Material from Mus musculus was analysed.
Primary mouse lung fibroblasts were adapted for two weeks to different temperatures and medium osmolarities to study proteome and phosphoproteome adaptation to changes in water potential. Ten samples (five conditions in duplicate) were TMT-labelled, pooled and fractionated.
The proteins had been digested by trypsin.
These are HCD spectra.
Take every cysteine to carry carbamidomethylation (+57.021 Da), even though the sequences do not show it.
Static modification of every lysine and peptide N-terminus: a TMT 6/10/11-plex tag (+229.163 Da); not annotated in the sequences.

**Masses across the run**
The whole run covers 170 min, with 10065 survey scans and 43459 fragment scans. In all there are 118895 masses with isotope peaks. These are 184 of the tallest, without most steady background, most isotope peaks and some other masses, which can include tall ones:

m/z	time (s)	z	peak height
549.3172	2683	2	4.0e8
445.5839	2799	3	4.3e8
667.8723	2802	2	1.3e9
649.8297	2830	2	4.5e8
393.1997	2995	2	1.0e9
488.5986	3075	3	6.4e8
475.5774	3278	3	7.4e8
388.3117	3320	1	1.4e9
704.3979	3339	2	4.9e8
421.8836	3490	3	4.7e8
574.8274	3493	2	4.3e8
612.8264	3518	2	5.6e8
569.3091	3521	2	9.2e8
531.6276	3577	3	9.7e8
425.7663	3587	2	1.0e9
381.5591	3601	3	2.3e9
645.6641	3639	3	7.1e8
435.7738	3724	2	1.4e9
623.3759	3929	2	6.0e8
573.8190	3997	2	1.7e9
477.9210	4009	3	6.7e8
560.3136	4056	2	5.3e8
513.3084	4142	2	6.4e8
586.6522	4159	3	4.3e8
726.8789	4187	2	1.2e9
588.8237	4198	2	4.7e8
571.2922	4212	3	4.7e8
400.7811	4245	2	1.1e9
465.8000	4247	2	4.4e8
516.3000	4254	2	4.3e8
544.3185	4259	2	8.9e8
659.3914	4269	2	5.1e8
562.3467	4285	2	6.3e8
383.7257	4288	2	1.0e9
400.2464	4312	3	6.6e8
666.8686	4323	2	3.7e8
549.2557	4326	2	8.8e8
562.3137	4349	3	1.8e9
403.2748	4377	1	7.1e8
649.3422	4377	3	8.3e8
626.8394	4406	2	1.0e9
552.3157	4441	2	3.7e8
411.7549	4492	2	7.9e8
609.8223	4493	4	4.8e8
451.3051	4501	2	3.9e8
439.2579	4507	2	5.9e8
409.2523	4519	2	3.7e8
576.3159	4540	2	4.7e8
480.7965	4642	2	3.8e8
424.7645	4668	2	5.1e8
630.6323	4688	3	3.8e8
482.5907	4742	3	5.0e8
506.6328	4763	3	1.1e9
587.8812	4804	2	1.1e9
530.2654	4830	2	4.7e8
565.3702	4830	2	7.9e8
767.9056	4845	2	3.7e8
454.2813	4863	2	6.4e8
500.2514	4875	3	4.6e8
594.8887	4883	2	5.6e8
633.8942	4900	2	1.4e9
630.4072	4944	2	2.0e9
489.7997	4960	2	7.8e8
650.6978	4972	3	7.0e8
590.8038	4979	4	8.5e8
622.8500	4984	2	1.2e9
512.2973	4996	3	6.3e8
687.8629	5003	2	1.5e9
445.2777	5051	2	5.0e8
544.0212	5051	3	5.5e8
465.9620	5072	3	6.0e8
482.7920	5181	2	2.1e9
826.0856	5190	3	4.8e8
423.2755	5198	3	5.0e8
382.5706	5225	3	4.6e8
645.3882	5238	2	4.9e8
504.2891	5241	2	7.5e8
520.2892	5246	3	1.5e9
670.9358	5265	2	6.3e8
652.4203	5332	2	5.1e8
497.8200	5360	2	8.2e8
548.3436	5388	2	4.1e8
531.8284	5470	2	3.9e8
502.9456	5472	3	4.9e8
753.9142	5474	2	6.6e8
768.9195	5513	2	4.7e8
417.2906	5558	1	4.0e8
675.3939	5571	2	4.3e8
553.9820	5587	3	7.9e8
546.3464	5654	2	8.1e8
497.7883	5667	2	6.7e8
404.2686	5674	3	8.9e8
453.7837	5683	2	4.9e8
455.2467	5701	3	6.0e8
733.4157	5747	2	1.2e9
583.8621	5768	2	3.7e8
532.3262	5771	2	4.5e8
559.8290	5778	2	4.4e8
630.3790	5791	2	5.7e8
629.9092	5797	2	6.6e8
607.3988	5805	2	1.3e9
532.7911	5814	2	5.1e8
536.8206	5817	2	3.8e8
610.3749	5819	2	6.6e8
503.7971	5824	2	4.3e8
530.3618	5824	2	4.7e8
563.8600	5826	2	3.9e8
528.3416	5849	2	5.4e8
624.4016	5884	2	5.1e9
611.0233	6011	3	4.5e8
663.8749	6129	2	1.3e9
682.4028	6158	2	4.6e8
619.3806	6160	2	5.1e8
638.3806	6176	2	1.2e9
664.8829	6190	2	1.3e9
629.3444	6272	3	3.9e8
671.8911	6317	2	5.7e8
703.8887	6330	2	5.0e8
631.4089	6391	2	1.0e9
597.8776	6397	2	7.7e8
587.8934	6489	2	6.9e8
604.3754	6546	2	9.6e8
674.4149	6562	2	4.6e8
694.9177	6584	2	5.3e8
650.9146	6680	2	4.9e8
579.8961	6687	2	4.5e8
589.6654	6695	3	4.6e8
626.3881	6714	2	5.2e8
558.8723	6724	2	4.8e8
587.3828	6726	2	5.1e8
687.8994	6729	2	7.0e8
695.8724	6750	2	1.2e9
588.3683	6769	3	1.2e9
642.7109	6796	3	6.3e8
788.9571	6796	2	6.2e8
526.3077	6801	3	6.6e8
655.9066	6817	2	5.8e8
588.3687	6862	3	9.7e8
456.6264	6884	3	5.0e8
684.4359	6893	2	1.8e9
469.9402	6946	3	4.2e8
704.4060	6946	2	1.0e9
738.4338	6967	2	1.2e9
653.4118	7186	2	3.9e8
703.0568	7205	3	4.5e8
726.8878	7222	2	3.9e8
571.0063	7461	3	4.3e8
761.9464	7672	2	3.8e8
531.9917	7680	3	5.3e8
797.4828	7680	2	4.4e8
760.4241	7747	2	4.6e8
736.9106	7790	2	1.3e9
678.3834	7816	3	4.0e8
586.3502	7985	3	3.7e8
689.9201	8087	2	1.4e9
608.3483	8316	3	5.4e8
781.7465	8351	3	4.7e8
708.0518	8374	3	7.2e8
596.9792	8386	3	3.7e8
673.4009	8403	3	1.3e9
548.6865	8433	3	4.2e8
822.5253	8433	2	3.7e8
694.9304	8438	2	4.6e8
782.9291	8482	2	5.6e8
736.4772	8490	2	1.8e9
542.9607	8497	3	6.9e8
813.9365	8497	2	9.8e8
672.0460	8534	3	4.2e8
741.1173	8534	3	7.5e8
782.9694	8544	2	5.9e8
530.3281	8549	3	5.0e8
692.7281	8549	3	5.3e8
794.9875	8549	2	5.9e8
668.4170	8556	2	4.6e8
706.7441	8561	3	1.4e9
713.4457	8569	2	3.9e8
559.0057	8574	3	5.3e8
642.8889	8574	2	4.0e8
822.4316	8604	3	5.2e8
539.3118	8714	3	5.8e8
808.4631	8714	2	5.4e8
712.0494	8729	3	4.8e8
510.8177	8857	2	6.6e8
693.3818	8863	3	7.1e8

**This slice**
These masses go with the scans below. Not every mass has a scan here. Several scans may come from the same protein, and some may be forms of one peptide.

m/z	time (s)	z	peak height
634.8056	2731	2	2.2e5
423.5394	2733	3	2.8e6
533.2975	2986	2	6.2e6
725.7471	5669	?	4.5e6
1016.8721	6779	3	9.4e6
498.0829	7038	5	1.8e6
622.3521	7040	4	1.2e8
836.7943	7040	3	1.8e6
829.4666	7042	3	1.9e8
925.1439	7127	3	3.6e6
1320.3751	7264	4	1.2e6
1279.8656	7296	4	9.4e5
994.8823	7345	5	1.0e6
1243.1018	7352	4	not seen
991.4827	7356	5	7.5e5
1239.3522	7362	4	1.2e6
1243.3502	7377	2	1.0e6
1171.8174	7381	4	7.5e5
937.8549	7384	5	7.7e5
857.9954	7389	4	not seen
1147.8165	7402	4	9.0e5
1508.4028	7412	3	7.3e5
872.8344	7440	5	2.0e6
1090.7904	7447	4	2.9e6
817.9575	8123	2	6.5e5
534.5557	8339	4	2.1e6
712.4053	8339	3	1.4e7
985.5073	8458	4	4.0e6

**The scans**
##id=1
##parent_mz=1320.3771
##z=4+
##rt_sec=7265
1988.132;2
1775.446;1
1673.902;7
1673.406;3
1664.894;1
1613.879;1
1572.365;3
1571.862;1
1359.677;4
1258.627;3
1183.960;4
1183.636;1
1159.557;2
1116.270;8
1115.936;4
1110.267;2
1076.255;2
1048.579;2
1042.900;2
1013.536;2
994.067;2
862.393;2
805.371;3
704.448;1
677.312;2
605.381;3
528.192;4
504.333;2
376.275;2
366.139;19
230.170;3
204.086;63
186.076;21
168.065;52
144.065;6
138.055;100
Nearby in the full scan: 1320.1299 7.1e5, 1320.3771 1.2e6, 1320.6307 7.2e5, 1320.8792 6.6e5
Matches: {"GTCEQGPSIVTPPKDIWNVTGAK with an N-glycan of about 2134 Da, composition not settled, taking the precursor as the M+2 isotope peak": "90%"}
Annotation:
  376.275 y1
  504.333 y3
  605.381 y4
  704.448 y5
  677.312 b4
  805.371 b5
  862.393 b6
  1159.557 b9
  1258.627 b10
  1359.677 b11
  1013.536 b15(2+)
  138.055 HexNAc fragment
  144.065 HexNAc fragment
  168.065 HexNAc-2H2O
  186.076 HexNAc-H2O
  204.086 HexNAc
  366.139 HexHexNAc
  528.192 Hex2HexNAc
  1115.936 Y1(3+)
  1183.636 Y2(3+)
  1571.862 Y0(2+)
  1673.406 Y1(2+)
  230.170 cleaved tag
  1116.270 Y1(3+)+i
  1183.960 Y2(3+)+i
  1572.365 Y0(2+)+i
  1673.902 Y1(2+)+i

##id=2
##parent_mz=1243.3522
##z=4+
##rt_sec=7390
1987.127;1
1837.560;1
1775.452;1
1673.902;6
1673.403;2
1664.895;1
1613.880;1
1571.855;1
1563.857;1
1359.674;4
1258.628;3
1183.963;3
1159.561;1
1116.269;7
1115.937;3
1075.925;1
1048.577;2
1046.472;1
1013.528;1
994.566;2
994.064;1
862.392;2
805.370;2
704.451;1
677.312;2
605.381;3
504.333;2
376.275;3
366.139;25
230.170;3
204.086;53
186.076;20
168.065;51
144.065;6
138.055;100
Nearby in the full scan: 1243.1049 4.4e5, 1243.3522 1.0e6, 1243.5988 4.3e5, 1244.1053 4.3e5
Matches: {"GTCEQGPSIVTPPKDIWN(HexNAc5Hex5)VTGAK picked at isotope +2": "90%"}
Annotation:
  376.275 y1
  504.333 y3
  605.381 y4
  704.451 y5
  677.312 b4
  805.370 b5
  862.392 b6
  1046.472 b8
  1159.561 b9
  1258.628 b10
  1359.674 b11
  1013.528 b15(2+)
  138.055 HexNAc fragment
  144.065 HexNAc fragment
  168.065 HexNAc-2H2O
  186.076 HexNAc-H2O
  204.086 HexNAc
  366.139 HexHexNAc
  1115.937 Y1(3+)
  1571.855 Y0(2+)
  1673.403 Y1(2+)
  230.170 cleaved tag
  1116.269 Y1(3+)+i
  1673.902 Y1(2+)+i

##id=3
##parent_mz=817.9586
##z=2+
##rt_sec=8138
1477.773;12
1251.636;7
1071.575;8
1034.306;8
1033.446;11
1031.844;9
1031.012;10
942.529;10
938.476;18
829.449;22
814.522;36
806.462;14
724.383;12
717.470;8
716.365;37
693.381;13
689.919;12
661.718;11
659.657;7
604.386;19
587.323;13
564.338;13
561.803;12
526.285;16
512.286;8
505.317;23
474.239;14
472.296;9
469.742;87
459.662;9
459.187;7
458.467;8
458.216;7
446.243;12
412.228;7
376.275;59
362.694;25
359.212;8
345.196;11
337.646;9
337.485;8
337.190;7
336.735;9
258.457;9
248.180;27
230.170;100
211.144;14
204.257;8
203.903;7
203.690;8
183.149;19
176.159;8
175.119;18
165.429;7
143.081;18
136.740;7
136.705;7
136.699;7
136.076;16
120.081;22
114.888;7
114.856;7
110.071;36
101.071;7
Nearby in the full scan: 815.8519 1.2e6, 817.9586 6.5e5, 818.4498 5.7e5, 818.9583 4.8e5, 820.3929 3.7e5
Matches: {"DELEIIEGMK": "99%"}
Annotation:
  376.275 y1
  564.338 y3
  693.381 y4
  806.462 y5
  345.196 b1
  474.239 b2
  587.323 b3
  716.365 b4
  829.449 b5
  942.529 b6
  1071.575 b7
  446.243 a2
  230.170 cleaved tag

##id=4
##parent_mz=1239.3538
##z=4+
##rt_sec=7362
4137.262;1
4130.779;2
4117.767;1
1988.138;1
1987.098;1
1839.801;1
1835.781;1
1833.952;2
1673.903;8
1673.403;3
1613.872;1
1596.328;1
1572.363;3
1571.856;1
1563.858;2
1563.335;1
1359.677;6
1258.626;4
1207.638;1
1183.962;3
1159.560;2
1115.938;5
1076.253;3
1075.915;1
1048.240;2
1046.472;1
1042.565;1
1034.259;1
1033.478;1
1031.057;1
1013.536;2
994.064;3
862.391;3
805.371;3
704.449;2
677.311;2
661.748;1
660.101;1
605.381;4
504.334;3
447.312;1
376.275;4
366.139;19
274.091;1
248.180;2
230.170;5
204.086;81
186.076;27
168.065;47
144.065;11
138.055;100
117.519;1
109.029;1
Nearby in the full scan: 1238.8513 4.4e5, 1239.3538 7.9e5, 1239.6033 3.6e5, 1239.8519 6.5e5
Matches: {"GTCEQGPSIVTPPKDIWNVTGAK, glycosylated (about 1810 Da of glycan, composition uncertain), taking the precursor as the M+2 isotope peak": "90%"}
Annotation:
  376.275 y1
  447.312 y2
  504.334 y3
  605.381 y4
  704.449 y5
  677.311 b4
  805.371 b5
  862.391 b6
  1046.472 b8
  1159.560 b9
  1258.626 b10
  1359.677 b11
  1013.536 b15(2+)
  138.055 HexNAc fragment
  144.065 HexNAc fragment
  168.065 HexNAc-2H2O
  186.076 HexNAc-H2O
  204.086 HexNAc
  366.139 HexHexNAc
  1048.240 Y0(3+)
  1115.938 Y1(3+)
  1571.856 Y0(2+)
  1673.403 Y1(2+)
  230.170 cleaved tag
  1572.363 Y0(2+)+i
  1673.903 Y1(2+)+i

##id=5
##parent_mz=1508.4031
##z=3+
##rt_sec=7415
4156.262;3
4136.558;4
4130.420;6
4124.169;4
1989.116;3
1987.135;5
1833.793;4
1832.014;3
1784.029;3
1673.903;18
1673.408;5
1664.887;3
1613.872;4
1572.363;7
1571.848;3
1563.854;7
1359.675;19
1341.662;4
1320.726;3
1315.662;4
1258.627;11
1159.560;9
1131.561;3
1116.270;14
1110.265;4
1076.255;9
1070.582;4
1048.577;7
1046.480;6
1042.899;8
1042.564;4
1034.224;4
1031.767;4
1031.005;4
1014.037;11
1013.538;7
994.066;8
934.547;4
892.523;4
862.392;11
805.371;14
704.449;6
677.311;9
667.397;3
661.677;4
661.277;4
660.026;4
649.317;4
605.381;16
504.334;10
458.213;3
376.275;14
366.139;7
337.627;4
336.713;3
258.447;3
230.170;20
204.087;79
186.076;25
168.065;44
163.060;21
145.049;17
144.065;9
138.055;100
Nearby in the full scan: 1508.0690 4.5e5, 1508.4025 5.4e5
Matches: {"GTCEQGPSIVTPPKDIWN(HexNAc2Hex6)VTGAK picked at isotope +2": "90%"}
Annotation:
  376.275 y1
  504.334 y3
  605.381 y4
  704.449 y5
  892.523 y12(2+)
  677.311 b4
  805.371 b5
  862.392 b6
  1046.480 b8
  1159.560 b9
  1258.627 b10
  1359.675 b11
  1013.538 b15(2+)
  1341.662 b11-H2O
  649.317 a4
  1131.561 a9
  138.055 HexNAc fragment
  144.065 HexNAc fragment
  168.065 HexNAc-2H2O
  186.076 HexNAc-H2O
  204.087 HexNAc
  366.139 HexHexNAc
  1571.848 Y0(2+)
  1673.408 Y1(2+)
  667.397 int(PPKD)
  230.170 cleaved tag
  1014.037 b15(2+)+i
  1572.363 Y0(2+)+i
  1673.903 Y1(2+)+i

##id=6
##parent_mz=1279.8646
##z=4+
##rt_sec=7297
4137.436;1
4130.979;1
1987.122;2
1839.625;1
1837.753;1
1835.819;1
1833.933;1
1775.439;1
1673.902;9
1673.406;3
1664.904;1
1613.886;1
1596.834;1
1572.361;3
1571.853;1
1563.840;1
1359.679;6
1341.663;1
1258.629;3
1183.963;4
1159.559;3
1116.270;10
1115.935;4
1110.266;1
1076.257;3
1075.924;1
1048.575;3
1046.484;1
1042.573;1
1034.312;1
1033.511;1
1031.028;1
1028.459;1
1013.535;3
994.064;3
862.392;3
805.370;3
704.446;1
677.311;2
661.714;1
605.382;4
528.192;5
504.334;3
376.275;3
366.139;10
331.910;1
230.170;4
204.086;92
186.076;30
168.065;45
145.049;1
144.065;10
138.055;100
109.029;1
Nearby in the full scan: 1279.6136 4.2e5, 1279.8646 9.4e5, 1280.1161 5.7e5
Matches: {"GTCEQGPSIVTPPKDIWNVTGAK plus an N-glycan near 1972 Da; its composition is open, taking the precursor as the M+2 isotope peak": "90%"}
Annotation:
  376.275 y1
  504.334 y3
  605.382 y4
  704.446 y5
  677.311 b4
  805.370 b5
  862.392 b6
  1046.484 b8
  1159.559 b9
  1258.629 b10
  1359.679 b11
  1013.535 b15(2+)
  1028.459 b8-H2O
  1341.663 b11-H2O
  138.055 HexNAc fragment
  144.065 HexNAc fragment
  168.065 HexNAc-2H2O
  186.076 HexNAc-H2O
  204.086 HexNAc
  366.139 HexHexNAc
  528.192 Hex2HexNAc
  1115.935 Y1(3+)
  1571.853 Y0(2+)
  1673.406 Y1(2+)
  230.170 cleaved tag
  1116.270 Y1(3+)+i
  1572.361 Y0(2+)+i
  1673.902 Y1(2+)+i

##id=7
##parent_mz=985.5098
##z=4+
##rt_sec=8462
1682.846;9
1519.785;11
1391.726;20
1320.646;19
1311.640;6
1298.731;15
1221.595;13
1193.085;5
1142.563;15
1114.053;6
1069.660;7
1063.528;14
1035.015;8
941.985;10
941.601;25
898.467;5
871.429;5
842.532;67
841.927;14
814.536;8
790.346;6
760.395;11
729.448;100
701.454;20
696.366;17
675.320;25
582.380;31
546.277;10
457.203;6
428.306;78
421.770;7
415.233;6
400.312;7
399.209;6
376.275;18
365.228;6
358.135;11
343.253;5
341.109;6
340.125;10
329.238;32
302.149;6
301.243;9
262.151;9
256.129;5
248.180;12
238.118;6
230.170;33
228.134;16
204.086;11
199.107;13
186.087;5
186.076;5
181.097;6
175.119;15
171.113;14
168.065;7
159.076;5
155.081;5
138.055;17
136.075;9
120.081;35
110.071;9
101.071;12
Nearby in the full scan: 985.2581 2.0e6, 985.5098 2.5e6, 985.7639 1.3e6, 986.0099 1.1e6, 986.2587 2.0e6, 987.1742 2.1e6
Matches: {"VVPGFIVQGGDPTGTGTGGESIYGAPFKDEFHSR picked at isotope +1": "99%"}
Annotation:
  175.119 y1
  262.151 y2
  399.209 y3
  546.277 y4
  675.320 y5
  790.346 y6
  1391.726 y9
  696.366 y9(2+)
  1519.785 y11
  760.395 y11(2+)
  1682.846 y12
  841.927 y12(2+)
  898.467 y13(2+)
  941.985 y14(2+)
  1035.015 y16(2+)
  1063.528 y17(2+)
  1114.053 y18(2+)
  1142.563 y19(2+)
  1193.085 y20(2+)
  1221.595 y21(2+)
  1320.646 y23(2+)
  329.238 b1
  428.306 b2
  582.380 b4
  729.448 b5
  842.532 b6
  941.601 b7
  1069.660 b8
  1298.731 b11
  1311.640 y23-H2O(2+)
  301.243 a1
  400.312 a2
  701.454 a5
  814.536 a6
  155.081 int(PG)
  159.076 int(TG)
  171.113 int(PT-CO)
  181.097 int(PT-H2O)
  186.087 int(QG)
  199.107 int(PT)
  228.134 int(VQ)
  238.118 int(PTG-H2O)
  256.129 int(PTG)
  302.149 int(PGF)
  358.135 int(QGGD)
  415.233 int(PGFI)
  101.071 imm(Q)
  110.071 imm(H)
  120.081 imm(F)
  136.075 imm(Y)
  230.170 cleaved tag

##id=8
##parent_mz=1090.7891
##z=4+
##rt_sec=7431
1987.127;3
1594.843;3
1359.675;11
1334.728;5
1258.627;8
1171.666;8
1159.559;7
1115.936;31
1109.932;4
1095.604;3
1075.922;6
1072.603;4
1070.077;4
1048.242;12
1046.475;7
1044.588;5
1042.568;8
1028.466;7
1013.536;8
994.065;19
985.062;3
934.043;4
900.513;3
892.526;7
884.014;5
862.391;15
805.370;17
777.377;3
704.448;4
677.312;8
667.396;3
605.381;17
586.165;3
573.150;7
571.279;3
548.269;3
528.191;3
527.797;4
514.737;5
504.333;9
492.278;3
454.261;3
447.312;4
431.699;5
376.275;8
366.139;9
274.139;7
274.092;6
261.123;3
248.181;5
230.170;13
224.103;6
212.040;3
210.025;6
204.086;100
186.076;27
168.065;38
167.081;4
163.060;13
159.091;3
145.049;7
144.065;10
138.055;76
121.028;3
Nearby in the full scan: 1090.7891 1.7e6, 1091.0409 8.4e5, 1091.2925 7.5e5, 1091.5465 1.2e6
Matches: {"GTCEQGPSIVTPPKDIWNVTGAK, glycosylated (about 1216 Da of glycan, composition uncertain), taking the precursor as the M+1 isotope peak": "90%"}
Annotation:
  376.275 y1
  447.312 y2
  504.333 y3
  605.381 y4
  704.448 y5
  892.526 y12(2+)
  548.269 b3
  677.312 b4
  805.370 b5
  862.391 b6
  1046.475 b8
  1159.559 b9
  1258.627 b10
  1359.675 b11
  1013.536 b15(2+)
  1070.077 b16(2+)
  884.014 y12-NH3(2+)
  934.043 y13-H2O(2+)
  1028.466 b8-H2O
  777.377 a5
  138.055 HexNAc fragment
  144.065 HexNAc fragment
  168.065 HexNAc-2H2O
  186.076 HexNAc-H2O
  204.086 HexNAc
  366.139 HexHexNAc
  528.191 Hex2HexNAc
  1048.242 Y0(3+)
  1115.936 Y1(3+)
  667.396 int(PPKD)
  159.091 imm(W)
  230.170 cleaved tag

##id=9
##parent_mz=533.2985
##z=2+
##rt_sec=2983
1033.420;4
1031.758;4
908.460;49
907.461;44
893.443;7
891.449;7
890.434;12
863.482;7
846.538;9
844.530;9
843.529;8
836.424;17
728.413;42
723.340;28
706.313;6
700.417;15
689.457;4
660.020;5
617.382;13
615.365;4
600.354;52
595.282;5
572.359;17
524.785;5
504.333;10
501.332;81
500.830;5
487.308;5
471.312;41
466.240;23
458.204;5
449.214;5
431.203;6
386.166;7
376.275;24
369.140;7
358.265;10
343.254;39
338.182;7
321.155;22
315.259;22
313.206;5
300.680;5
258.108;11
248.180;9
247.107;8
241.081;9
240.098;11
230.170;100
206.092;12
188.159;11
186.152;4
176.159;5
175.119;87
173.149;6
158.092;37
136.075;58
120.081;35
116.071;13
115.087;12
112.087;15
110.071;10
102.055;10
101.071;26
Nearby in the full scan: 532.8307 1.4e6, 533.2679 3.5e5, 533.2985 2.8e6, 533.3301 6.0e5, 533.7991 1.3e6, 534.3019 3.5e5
Matches: {"IQEAGYR": "30%"}
Annotation:
  175.119 y1
  338.182 y2
  466.240 y4
  595.282 y5
  723.340 y6
  343.254 b1
  471.312 b2
  600.354 b3
  728.413 b5
  158.092 y1-NH3
  321.155 y2-NH3
  449.214 y4-NH3
  706.313 y6-NH3
  315.259 a1
  572.359 a3
  700.417 a5
  524.785 parent-NH3(2+)
  240.098 int(QE-H2O)
  258.108 int(QE)
  386.166 int(QEAG)
  101.071 imm(Q)
  102.055 imm(E)
  112.087 imm(R-NH3)
  136.075 imm(Y)
  230.170 cleaved tag

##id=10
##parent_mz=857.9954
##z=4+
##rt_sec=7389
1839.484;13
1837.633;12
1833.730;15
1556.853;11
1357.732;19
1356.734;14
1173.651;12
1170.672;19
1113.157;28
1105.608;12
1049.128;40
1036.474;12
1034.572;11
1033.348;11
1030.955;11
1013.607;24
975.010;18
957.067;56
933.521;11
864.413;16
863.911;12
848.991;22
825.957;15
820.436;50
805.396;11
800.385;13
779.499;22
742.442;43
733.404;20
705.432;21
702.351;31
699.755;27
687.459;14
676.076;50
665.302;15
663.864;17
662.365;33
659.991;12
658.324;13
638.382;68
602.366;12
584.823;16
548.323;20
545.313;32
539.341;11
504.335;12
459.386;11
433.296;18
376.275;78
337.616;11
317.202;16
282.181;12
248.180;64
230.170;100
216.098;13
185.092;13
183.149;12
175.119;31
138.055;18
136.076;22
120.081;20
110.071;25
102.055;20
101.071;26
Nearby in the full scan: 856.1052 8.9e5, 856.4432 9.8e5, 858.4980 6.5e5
Matches: {"KQSKPVTTPEEIAQVATISANGDK": "99%"}
Annotation:
  376.275 y1
  548.323 y3
  662.365 y4
  733.404 y5
  820.436 y6
  933.521 y7
  1034.572 y8
  1105.608 y9
  779.499 b8(2+)
  957.067 b11(2+)
  638.382 b11(3+)
  1013.607 b12(2+)
  676.076 b12(3+)
  1049.128 b13(2+)
  699.755 b13(3+)
  1113.157 b14(2+)
  742.442 b14(3+)
  216.098 int(QS)
  101.071 imm(Q)
  102.055 imm(E)
  230.170 cleaved tag

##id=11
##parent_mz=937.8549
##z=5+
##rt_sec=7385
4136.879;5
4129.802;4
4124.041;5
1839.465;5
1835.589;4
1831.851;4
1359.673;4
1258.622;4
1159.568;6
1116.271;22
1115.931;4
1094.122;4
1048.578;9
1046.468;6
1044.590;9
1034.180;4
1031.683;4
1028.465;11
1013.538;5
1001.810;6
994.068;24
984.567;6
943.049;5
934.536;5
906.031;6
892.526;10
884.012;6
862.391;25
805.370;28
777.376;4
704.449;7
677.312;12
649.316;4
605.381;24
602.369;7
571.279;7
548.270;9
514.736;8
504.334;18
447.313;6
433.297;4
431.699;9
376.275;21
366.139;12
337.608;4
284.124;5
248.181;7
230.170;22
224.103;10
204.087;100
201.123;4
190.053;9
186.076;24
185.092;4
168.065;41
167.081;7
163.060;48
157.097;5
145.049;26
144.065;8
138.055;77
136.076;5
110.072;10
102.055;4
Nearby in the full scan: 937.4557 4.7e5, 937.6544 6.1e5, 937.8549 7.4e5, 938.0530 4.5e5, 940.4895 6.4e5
Matches: unidentified

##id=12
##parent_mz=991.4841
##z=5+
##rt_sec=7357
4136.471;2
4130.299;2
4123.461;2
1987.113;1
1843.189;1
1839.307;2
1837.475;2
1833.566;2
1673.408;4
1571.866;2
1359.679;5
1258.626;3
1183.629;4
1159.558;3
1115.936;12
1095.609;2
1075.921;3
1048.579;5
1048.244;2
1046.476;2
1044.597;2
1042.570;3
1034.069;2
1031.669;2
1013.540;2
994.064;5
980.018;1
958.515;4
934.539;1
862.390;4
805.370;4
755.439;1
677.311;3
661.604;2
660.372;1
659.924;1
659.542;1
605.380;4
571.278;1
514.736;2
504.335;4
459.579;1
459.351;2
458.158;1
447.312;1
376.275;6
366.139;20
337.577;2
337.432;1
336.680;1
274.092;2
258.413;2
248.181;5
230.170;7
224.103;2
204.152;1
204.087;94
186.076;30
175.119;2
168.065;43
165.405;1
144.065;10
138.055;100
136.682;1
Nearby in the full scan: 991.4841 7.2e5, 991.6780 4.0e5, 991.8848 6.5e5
Matches: {"GTCEQGPSIVTPPKDIWNVTGAK plus an N-glycan near 1810 Da; its composition is open, taking the precursor as the M+1 isotope peak": "90%"}
Annotation:
  376.275 y1
  447.312 y2
  504.335 y3
  605.380 y4
  677.311 b4
  805.370 b5
  862.390 b6
  1046.476 b8
  1159.558 b9
  1258.626 b10
  1359.679 b11
  1013.540 b15(2+)
  934.539 y13-NH3(2+)
  138.055 HexNAc fragment
  144.065 HexNAc fragment
  168.065 HexNAc-2H2O
  186.076 HexNAc-H2O
  204.087 HexNAc
  366.139 HexHexNAc
  1048.244 Y0(3+)
  1115.936 Y1(3+)
  1183.629 Y2(3+)
  1571.866 Y0(2+)
  1673.408 Y1(2+)
  230.170 cleaved tag
  1048.579 Y0(3+)+i

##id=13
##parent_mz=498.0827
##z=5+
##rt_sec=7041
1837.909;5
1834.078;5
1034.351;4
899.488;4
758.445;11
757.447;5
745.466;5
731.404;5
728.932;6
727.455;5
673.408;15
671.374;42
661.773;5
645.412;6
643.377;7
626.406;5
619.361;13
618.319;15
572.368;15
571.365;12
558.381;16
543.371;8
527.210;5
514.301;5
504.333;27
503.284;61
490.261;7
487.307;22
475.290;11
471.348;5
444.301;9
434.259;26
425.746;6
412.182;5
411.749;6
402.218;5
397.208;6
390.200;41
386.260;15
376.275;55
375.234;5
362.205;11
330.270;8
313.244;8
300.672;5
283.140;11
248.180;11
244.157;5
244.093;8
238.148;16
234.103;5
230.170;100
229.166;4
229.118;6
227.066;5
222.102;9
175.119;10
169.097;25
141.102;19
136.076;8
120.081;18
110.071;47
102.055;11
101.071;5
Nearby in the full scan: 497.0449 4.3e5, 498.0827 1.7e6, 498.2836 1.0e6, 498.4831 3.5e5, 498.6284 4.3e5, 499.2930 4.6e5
Matches: {"CIPALDSLKPANEDQK": "99%"}
Annotation:
  376.275 y1
  504.333 y2
  619.361 y3
  390.200 b1
  503.284 b2
  671.374 b4
  899.488 b6
  728.932 b9(2+)
  487.307 y2-NH3
  244.157 y2-NH3(2+)
  362.205 a1
  475.290 a2
  643.377 a4
  283.140 int(PAN)
  397.208 int(PALD)
  412.182 int(PANE)
  527.210 int(PANED)
  558.381 int(SLK)
  673.408 int(DSLK)
  101.071 imm(Q)
  102.055 imm(E)
  230.170 cleaved tag

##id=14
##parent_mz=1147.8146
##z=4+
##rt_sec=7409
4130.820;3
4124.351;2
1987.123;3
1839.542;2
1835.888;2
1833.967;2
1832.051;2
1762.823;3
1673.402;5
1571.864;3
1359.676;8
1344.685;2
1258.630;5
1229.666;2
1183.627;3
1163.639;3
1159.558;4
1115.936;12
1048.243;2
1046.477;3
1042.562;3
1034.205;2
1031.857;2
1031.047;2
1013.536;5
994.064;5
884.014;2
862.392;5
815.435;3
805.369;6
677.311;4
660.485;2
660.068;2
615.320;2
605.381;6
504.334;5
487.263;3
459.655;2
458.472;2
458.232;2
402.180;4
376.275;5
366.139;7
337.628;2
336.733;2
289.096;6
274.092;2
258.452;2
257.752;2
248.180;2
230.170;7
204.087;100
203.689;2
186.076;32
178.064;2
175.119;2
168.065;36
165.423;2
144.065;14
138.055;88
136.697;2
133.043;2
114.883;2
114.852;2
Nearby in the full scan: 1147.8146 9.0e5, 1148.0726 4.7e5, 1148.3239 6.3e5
Matches: {"GTCEQGPSIVTPPKDIWNVTGAK with an N-glycan of about 1445 Da, composition not settled, taking the precursor as the M+1 isotope peak": "90%"}
Annotation:
  376.275 y1
  504.334 y3
  605.381 y4
  677.311 b4
  805.369 b5
  862.392 b6
  1046.477 b8
  1159.558 b9
  1258.630 b10
  1359.676 b11
  1013.536 b15(2+)
  884.014 y12-NH3(2+)
  138.055 HexNAc fragment
  144.065 HexNAc fragment
  168.065 HexNAc-2H2O
  186.076 HexNAc-H2O
  204.087 HexNAc
  366.139 HexHexNAc
  1048.243 Y0(3+)
  1115.936 Y1(3+)
  1183.627 Y2(3+)
  1571.864 Y0(2+)
  1673.402 Y1(2+)
  133.043 imm(C(cam))
  230.170 cleaved tag

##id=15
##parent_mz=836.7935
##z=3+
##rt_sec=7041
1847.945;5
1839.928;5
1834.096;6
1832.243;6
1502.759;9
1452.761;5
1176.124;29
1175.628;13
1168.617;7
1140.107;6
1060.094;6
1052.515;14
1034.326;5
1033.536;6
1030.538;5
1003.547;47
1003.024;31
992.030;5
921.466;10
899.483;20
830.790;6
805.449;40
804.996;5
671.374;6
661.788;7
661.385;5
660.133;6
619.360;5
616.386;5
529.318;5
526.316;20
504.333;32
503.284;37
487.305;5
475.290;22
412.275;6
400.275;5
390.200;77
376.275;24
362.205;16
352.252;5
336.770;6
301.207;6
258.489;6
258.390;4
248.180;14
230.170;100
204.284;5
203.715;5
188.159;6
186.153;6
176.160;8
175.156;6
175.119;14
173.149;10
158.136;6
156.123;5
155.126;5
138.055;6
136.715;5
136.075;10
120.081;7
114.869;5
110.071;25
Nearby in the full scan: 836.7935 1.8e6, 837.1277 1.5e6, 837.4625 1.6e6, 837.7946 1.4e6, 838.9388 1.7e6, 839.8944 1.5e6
Against scan 13, the neutral mass is about 21.98 Da heavier. Shared peaks include scan 13's b1, b2, b4, b6, y1, y2 and y3.
Matches: {"CIPALDSLKPANEDQK with a sodium ion in place of a proton (+21.982 Da); the site is not settled": "90%"}
Annotation:
  376.275 y1
  504.333 y2
  619.360 y3
  1052.515 y7
  805.449 y10(2+)
  1003.547 y14(2+)
  1060.094 y15(2+)
  390.200 b1
  503.284 b2
  671.374 b4
  899.483 b6
  1003.024 b14(2+)
  487.305 y2-NH3
  362.205 a1
  475.290 a2
  830.790 parent-H2O(3+)
  230.170 cleaved tag

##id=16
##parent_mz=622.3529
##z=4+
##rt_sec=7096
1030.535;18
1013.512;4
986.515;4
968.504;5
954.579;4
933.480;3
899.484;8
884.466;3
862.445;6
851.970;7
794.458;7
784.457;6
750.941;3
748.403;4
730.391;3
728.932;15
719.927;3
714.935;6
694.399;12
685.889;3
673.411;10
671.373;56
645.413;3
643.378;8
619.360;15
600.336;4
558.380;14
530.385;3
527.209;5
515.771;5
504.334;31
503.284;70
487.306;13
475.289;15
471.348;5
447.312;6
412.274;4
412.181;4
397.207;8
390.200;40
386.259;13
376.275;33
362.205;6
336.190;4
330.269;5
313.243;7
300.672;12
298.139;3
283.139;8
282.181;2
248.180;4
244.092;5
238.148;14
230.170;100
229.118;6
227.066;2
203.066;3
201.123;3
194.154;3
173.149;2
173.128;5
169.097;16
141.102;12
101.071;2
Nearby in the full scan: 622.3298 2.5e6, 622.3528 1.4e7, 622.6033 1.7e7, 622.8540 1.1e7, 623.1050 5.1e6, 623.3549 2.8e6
The same neutral mass as scan 13, in a different charge state. The peaks in common include that scan's b1, b2, b4, b6, b9(2+), y1, y2 and y3.
Matches: {"CIPALDSLKPANEDQK": "99%"}
Annotation:
  376.275 y1
  504.334 y2
  619.360 y3
  748.403 y4
  862.445 y5
  933.480 y6
  1030.535 y7
  515.771 y7(2+)
  694.399 y8(2+)
  750.941 y9(2+)
  794.458 y10(2+)
  851.970 y11(2+)
  390.200 b1
  503.284 b2
  600.336 b3
  671.373 b4
  784.457 b5
  899.484 b6
  986.515 b7
  728.932 b9(2+)
  487.306 y2-NH3
  730.391 y4-H2O
  1013.512 y7-NH3
  685.889 y8-NH3(2+)
  968.504 b7-H2O
  719.927 b9-H2O(2+)
  362.205 a1
  475.289 a2
  643.378 a4
  141.102 int(PA-CO)
  169.097 int(PA)
  173.128 int(SL-CO)
  201.123 int(SL)
  203.066 int(DS)
  229.118 int(LD)
  244.092 int(NE)
  282.181 int(IPA)
  283.139 int(PAN)
  397.207 int(PALD)
  412.181 int(PANE)
  471.348 int(LK)
  527.209 int(PANED)
  558.380 int(SLK)
  673.411 int(DSLK)
  101.071 imm(Q)
  230.170 cleaved tag

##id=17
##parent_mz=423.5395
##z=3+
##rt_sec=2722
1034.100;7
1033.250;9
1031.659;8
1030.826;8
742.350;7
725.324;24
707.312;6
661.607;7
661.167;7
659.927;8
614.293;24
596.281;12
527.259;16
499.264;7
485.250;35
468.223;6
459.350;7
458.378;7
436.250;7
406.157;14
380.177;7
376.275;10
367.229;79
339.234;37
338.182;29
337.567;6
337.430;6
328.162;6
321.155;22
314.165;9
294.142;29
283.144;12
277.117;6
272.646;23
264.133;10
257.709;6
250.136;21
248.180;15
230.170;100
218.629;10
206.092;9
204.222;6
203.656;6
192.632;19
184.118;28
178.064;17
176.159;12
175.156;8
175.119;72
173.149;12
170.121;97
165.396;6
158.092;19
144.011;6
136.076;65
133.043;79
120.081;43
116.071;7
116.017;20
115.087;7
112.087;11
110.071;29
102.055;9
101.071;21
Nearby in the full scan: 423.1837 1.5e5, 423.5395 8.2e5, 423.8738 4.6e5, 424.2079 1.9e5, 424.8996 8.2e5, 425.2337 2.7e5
Matches: {"HCQEFYR": "99%"}
Annotation:
  175.119 y1
  338.182 y2
  485.250 y3
  614.293 y4
  742.350 y5
  367.229 b1
  184.118 b1(2+)
  527.259 b2
  264.133 b2(2+)
  328.162 b3(2+)
  158.092 y1-NH3
  321.155 y2-NH3
  468.223 y3-NH3
  596.281 y4-H2O
  725.324 y5-NH3
  339.234 a1
  499.264 a2
  277.117 int(EF)
  101.071 imm(Q)
  102.055 imm(E)
  110.071 imm(H)
  112.087 imm(R-NH3)
  120.081 imm(F)
  133.043 imm(C(cam))
  136.076 imm(Y)
  230.170 cleaved tag

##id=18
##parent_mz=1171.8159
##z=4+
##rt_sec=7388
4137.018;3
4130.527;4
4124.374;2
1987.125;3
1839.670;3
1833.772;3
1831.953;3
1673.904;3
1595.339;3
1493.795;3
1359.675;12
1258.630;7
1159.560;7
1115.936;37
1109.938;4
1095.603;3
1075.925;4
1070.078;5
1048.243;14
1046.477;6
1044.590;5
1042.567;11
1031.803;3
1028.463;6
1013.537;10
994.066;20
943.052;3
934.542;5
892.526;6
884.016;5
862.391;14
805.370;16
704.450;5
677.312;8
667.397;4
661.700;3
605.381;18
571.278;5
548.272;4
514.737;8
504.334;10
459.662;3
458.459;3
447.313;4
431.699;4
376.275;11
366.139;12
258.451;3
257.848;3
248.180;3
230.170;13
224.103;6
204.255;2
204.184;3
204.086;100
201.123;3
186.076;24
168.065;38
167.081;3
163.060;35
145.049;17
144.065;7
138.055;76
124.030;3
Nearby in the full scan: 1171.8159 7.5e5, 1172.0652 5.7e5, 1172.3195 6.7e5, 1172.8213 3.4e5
Matches: {"GTCEQGPSIVTPPKDIWN(HexNAc2Hex7)VTGAK picked at isotope +1": "90%"}
Annotation:
  376.275 y1
  447.313 y2
  504.334 y3
  605.381 y4
  704.450 y5
  892.526 y12(2+)
  943.052 y13(2+)
  548.272 b3
  677.312 b4
  805.370 b5
  862.391 b6
  1046.477 b8
  1159.560 b9
  1258.630 b10
  1359.675 b11
  1013.537 b15(2+)
  1070.078 b16(2+)
  884.016 y12-NH3(2+)
  934.542 y13-NH3(2+)
  1028.463 b8-H2O
  138.055 HexNAc fragment
  144.065 HexNAc fragment
  168.065 HexNAc-2H2O
  186.076 HexNAc-H2O
  204.086 HexNAc
  366.139 HexHexNAc
  1048.243 Y0(3+)
  1115.936 Y1(3+)
  201.123 int(SI)
  667.397 int(PPKD)
  230.170 cleaved tag

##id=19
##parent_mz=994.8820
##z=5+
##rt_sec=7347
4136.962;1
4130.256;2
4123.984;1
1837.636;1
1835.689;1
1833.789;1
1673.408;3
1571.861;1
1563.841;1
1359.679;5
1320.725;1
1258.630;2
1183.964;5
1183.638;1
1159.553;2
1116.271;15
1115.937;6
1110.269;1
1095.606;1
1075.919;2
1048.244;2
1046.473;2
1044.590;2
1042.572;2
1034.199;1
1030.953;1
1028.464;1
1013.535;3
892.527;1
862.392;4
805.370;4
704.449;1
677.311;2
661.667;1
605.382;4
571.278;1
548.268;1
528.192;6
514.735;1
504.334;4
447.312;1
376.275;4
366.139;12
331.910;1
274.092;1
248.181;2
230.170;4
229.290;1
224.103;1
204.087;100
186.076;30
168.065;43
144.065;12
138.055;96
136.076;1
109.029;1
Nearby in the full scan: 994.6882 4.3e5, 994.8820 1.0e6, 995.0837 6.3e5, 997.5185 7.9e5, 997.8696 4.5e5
Matches: {"GTCEQGPSIVTPPKDIWN(HexNAc5Hex5)VTGAK picked at isotope +2": "90%"}
Annotation:
  376.275 y1
  447.312 y2
  504.334 y3
  605.382 y4
  704.449 y5
  892.527 y12(2+)
  548.268 b3
  677.311 b4
  805.370 b5
  862.392 b6
  1046.473 b8
  1159.553 b9
  1258.630 b10
  1359.679 b11
  1013.535 b15(2+)
  1028.464 b8-H2O
  138.055 HexNAc fragment
  144.065 HexNAc fragment
  168.065 HexNAc-2H2O
  186.076 HexNAc-H2O
  204.087 HexNAc
  366.139 HexHexNAc
  528.192 Hex2HexNAc
  1048.244 Y0(3+)
  1115.937 Y1(3+)
  1183.638 Y2(3+)
  1571.861 Y0(2+)
  1673.408 Y1(2+)
  230.170 cleaved tag
  1116.271 Y1(3+)+i
  1183.964 Y2(3+)+i

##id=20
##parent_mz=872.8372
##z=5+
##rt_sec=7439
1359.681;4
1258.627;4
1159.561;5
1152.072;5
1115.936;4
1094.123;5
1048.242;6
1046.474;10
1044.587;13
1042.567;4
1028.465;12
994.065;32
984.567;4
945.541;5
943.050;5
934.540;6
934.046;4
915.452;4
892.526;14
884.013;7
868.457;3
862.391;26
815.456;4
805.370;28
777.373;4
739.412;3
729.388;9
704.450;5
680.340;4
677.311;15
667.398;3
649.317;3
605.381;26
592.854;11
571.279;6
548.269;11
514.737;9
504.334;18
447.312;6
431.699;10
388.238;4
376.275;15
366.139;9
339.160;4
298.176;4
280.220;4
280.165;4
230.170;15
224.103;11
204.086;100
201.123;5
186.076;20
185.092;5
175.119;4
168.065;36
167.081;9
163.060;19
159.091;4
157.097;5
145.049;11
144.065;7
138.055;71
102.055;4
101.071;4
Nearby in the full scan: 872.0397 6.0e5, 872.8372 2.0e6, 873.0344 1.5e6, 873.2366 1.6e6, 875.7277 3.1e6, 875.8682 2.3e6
Matches: {"GTCEQGPSIVTPPKDIWN(HexNAc2Hex5)VTGAK picked at isotope +1": "90%"}
Annotation:
  376.275 y1
  447.312 y2
  504.334 y3
  605.381 y4
  704.450 y5
  892.526 y12(2+)
  943.050 y13(2+)
  388.238 b2
  548.269 b3
  677.311 b4
  805.370 b5
  862.391 b6
  1046.474 b8
  1159.561 b9
  1258.627 b10
  1359.681 b11
  884.013 y12-NH3(2+)
  934.046 y13-H2O(2+)
  934.540 y13-NH3(2+)
  1028.465 b8-H2O
  649.317 a4
  777.373 a5
  138.055 HexNAc fragment
  144.065 HexNAc fragment
  168.065 HexNAc-2H2O
  186.076 HexNAc-H2O
  204.086 HexNAc
  366.139 HexHexNAc
  1048.242 Y0(3+)
  1115.936 Y1(3+)
  157.097 int(PS-CO)
  167.081 int(PS-H2O)
  185.092 int(PS)
  201.123 int(SI)
  280.165 int(PSI-H2O)
  298.176 int(PSI)
  667.398 int(PPKD)
  101.071 imm(Q)
  102.055 imm(E)
  159.091 imm(W)
  230.170 cleaved tag

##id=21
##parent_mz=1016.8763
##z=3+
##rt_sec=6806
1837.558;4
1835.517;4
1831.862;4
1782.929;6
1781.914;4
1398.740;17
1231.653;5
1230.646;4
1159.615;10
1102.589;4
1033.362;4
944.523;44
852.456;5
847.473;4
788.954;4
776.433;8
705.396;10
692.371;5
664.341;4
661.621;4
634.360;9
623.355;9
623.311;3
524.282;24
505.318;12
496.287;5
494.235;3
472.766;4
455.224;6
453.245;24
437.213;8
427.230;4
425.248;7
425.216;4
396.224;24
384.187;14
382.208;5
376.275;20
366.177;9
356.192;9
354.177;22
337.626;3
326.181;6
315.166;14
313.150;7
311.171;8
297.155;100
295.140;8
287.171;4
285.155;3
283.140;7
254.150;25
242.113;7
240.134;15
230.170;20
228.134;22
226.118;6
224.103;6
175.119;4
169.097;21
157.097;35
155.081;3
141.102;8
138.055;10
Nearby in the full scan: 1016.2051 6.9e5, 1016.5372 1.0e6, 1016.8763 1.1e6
Matches: {"SVPAGGAVAVSAAPGSAAPAAGSAPAAAEEK": "90%"}
Annotation:
  376.275 y1
  505.318 y2
  634.360 y3
  705.396 y4
  776.433 y5
  847.473 y6
  944.523 y7
  472.766 y7(2+)
  1102.589 y9
  1159.615 y10
  1230.646 y11
  1398.740 y13
  1781.914 y18
  224.103 int(PGS-H2O)
  226.118 int(PAG)
  228.134 int(GAV)
  240.134 int(AAP)
  242.113 int(PGS)
  283.140 int(PAGG)
  285.155 int(GGAV)
  297.155 int(AAPG)
  311.171 int(AAPA)
  313.150 int(APGS)
  354.177 int(PAGGA)
  384.187 int(PGSAA)
  453.245 int(PAGGAV)
  455.224 int(PAAGSA)
  230.170 cleaved tag
  1231.653 y11+i
  1782.929 y18+i

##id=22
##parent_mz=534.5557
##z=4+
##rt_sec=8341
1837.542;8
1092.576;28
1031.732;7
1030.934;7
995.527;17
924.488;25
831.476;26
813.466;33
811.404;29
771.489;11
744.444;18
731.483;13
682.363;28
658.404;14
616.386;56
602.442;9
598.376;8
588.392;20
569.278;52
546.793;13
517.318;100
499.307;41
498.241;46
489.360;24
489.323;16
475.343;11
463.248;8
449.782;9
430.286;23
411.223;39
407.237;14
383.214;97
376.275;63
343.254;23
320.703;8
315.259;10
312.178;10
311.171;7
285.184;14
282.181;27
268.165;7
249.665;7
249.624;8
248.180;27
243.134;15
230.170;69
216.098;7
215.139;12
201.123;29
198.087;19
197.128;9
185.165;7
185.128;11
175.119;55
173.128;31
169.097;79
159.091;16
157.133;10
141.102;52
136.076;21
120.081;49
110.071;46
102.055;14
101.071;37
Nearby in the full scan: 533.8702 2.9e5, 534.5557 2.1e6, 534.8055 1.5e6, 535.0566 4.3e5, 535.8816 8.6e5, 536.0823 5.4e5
Matches: {"ISSVQSIVPALEIAN(deam)AHR": "99%"}
Annotation:
  175.119 y1
  312.178 y2
  383.214 y3
  498.241 y4
  249.624 y4(2+)
  569.278 y5
  682.363 y6
  811.404 y7
  924.488 y8
  995.527 y9
  1092.576 y10
  546.793 y10(2+)
  343.254 b1
  430.286 b2
  517.318 b3
  616.386 b4
  744.444 b5
  831.476 b6
  499.307 b3-H2O
  598.376 b4-H2O
  813.466 b6-H2O
  315.259 a1
  489.323 a3
  588.392 a4
  141.102 int(PA-CO)
  157.133 int(AL-CO)
  169.097 int(PA)
  173.128 int(SI-CO)
  185.128 int(AL)
  197.128 int(VP)
  198.087 int(QS-H2O)
  201.123 int(SI)
  215.139 int(LE-CO)
  216.098 int(QS)
  243.134 int(LE)
  268.165 int(VPA)
  282.181 int(PAL)
  411.223 int(PALE)
  101.071 imm(Q)
  102.055 imm(E)
  110.071 imm(H)
  230.170 cleaved tag

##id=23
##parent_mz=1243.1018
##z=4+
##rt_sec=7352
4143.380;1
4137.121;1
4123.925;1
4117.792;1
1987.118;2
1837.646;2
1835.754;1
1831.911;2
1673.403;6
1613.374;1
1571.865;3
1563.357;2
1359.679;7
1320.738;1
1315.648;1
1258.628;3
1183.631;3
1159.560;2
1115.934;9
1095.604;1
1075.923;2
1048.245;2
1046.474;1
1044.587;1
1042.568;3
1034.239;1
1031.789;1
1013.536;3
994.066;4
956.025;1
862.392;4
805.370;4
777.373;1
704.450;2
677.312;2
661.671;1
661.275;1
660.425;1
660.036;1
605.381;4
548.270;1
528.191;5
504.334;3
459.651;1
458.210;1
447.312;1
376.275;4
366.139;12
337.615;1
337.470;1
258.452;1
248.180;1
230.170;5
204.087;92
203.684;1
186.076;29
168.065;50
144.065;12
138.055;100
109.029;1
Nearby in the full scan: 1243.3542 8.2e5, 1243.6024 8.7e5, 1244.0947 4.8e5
Matches: {"GTCEQGPSIVTPPKDIWN(HexNAc5Hex5)VTGAK picked at isotope +1": "90%"}
Annotation:
  376.275 y1
  447.312 y2
  504.334 y3
  605.381 y4
  704.450 y5
  548.270 b3
  677.312 b4
  805.370 b5
  862.392 b6
  1046.474 b8
  1159.560 b9
  1258.628 b10
  1359.679 b11
  956.025 b14(2+)
  1013.536 b15(2+)
  777.373 a5
  138.055 HexNAc fragment
  144.065 HexNAc fragment
  168.065 HexNAc-2H2O
  186.076 HexNAc-H2O
  204.087 HexNAc
  366.139 HexHexNAc
  528.191 Hex2HexNAc
  1048.245 Y0(3+)
  1115.934 Y1(3+)
  1183.631 Y2(3+)
  1571.865 Y0(2+)
  1673.403 Y1(2+)
  230.170 cleaved tag

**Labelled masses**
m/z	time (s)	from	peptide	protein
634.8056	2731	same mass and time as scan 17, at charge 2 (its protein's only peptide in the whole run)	HCQEFYR	Card19 (rests on one peptide)
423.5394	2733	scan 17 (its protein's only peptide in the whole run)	HCQEFYR	Card19 (rests on one peptide)
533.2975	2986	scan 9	IQEAGYR (only a guess)	-
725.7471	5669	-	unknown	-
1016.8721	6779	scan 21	SVPAGGAVAVSAAPGSAAPAAGSAPAAAEEK	Rplp2
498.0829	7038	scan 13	CIPALDSLKPANEDQK	Hspd1
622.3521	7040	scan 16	CIPALDSLKPANEDQK	Hspd1
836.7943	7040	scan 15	CIPALDSLKPANEDQK + a sodium ion in place of a proton (+21.982 Da) (site open)	Hspd1
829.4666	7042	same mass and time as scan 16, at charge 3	CIPALDSLKPANEDQK	Hspd1
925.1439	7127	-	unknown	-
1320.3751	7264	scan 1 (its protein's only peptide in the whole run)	GTCEQGPSIVTPPKDIWNVTGAK carrying about 2134 Da of N-glycan of unsettled composition, taking the precursor as the M+2 isotope peak	Igfbp7 (rests on one peptide)
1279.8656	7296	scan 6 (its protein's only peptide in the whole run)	GTCEQGPSIVTPPKDIWNVTGAK, glycosylated (about 1972 Da of glycan, composition uncertain), taking the precursor as the M+2 isotope peak	Igfbp7 (rests on one peptide)
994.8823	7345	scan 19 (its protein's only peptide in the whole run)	GTCEQGPSIVTPPKDIWN(HexNAc5Hex5)VTGAK picked at isotope +2	Igfbp7 (rests on one peptide)
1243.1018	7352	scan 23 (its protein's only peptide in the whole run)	GTCEQGPSIVTPPKDIWN(HexNAc5Hex5)VTGAK picked at isotope +1	Igfbp7 (rests on one peptide)
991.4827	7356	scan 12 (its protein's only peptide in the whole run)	GTCEQGPSIVTPPKDIWNVTGAK, glycosylated (about 1810 Da of glycan, composition uncertain), taking the precursor as the M+1 isotope peak	Igfbp7 (rests on one peptide)
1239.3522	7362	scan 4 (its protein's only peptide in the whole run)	GTCEQGPSIVTPPKDIWNVTGAK with an N-glycan of about 1810 Da, composition not settled, taking the precursor as the M+2 isotope peak	Igfbp7 (rests on one peptide)
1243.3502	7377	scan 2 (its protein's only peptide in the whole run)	GTCEQGPSIVTPPKDIWN(HexNAc5Hex5)VTGAK picked at isotope +2	Igfbp7 (rests on one peptide)
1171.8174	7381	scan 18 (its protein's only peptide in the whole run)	GTCEQGPSIVTPPKDIWN(HexNAc2Hex7)VTGAK picked at isotope +1	Igfbp7 (rests on one peptide)
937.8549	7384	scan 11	unknown	-
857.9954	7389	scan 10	KQSKPVTTPEEIAQVATISANGDK	Hspd1
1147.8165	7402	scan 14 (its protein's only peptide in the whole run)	GTCEQGPSIVTPPKDIWNVTGAK plus an N-glycan near 1445 Da; its composition is open, taking the precursor as the M+1 isotope peak	Igfbp7 (rests on one peptide)
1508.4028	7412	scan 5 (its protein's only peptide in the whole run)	GTCEQGPSIVTPPKDIWN(HexNAc2Hex6)VTGAK picked at isotope +2	Igfbp7 (rests on one peptide)
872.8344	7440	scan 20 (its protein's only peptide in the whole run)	GTCEQGPSIVTPPKDIWN(HexNAc2Hex5)VTGAK picked at isotope +1	Igfbp7 (rests on one peptide)
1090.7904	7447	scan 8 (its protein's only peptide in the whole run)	GTCEQGPSIVTPPKDIWNVTGAK plus an N-glycan near 1216 Da; its composition is open, taking the precursor as the M+1 isotope peak	Igfbp7 (rests on one peptide)
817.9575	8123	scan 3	DELEIIEGMK	Hspd1
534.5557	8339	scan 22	ISSVQSIVPALEIAN(deam)AHR	Hspd1
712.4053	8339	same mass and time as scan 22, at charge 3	ISSVQSIVPALEIAN(deam)AHR	Hspd1
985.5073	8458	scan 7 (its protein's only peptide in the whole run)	VVPGFIVQGGDPTGTGTGGESIYGAPFKDEFHSR picked at isotope +1	Cwc27 (rests on one peptide)

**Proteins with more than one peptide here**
- Scans 3, 10, 13, 15, 16 and 22: 4 peptides of 60 kDa heat shock protein, mitochondrial (Hspd1, P63038). These scans cover residues 157-180, 209-218, 251-268 and 447-462 of its 573 residues.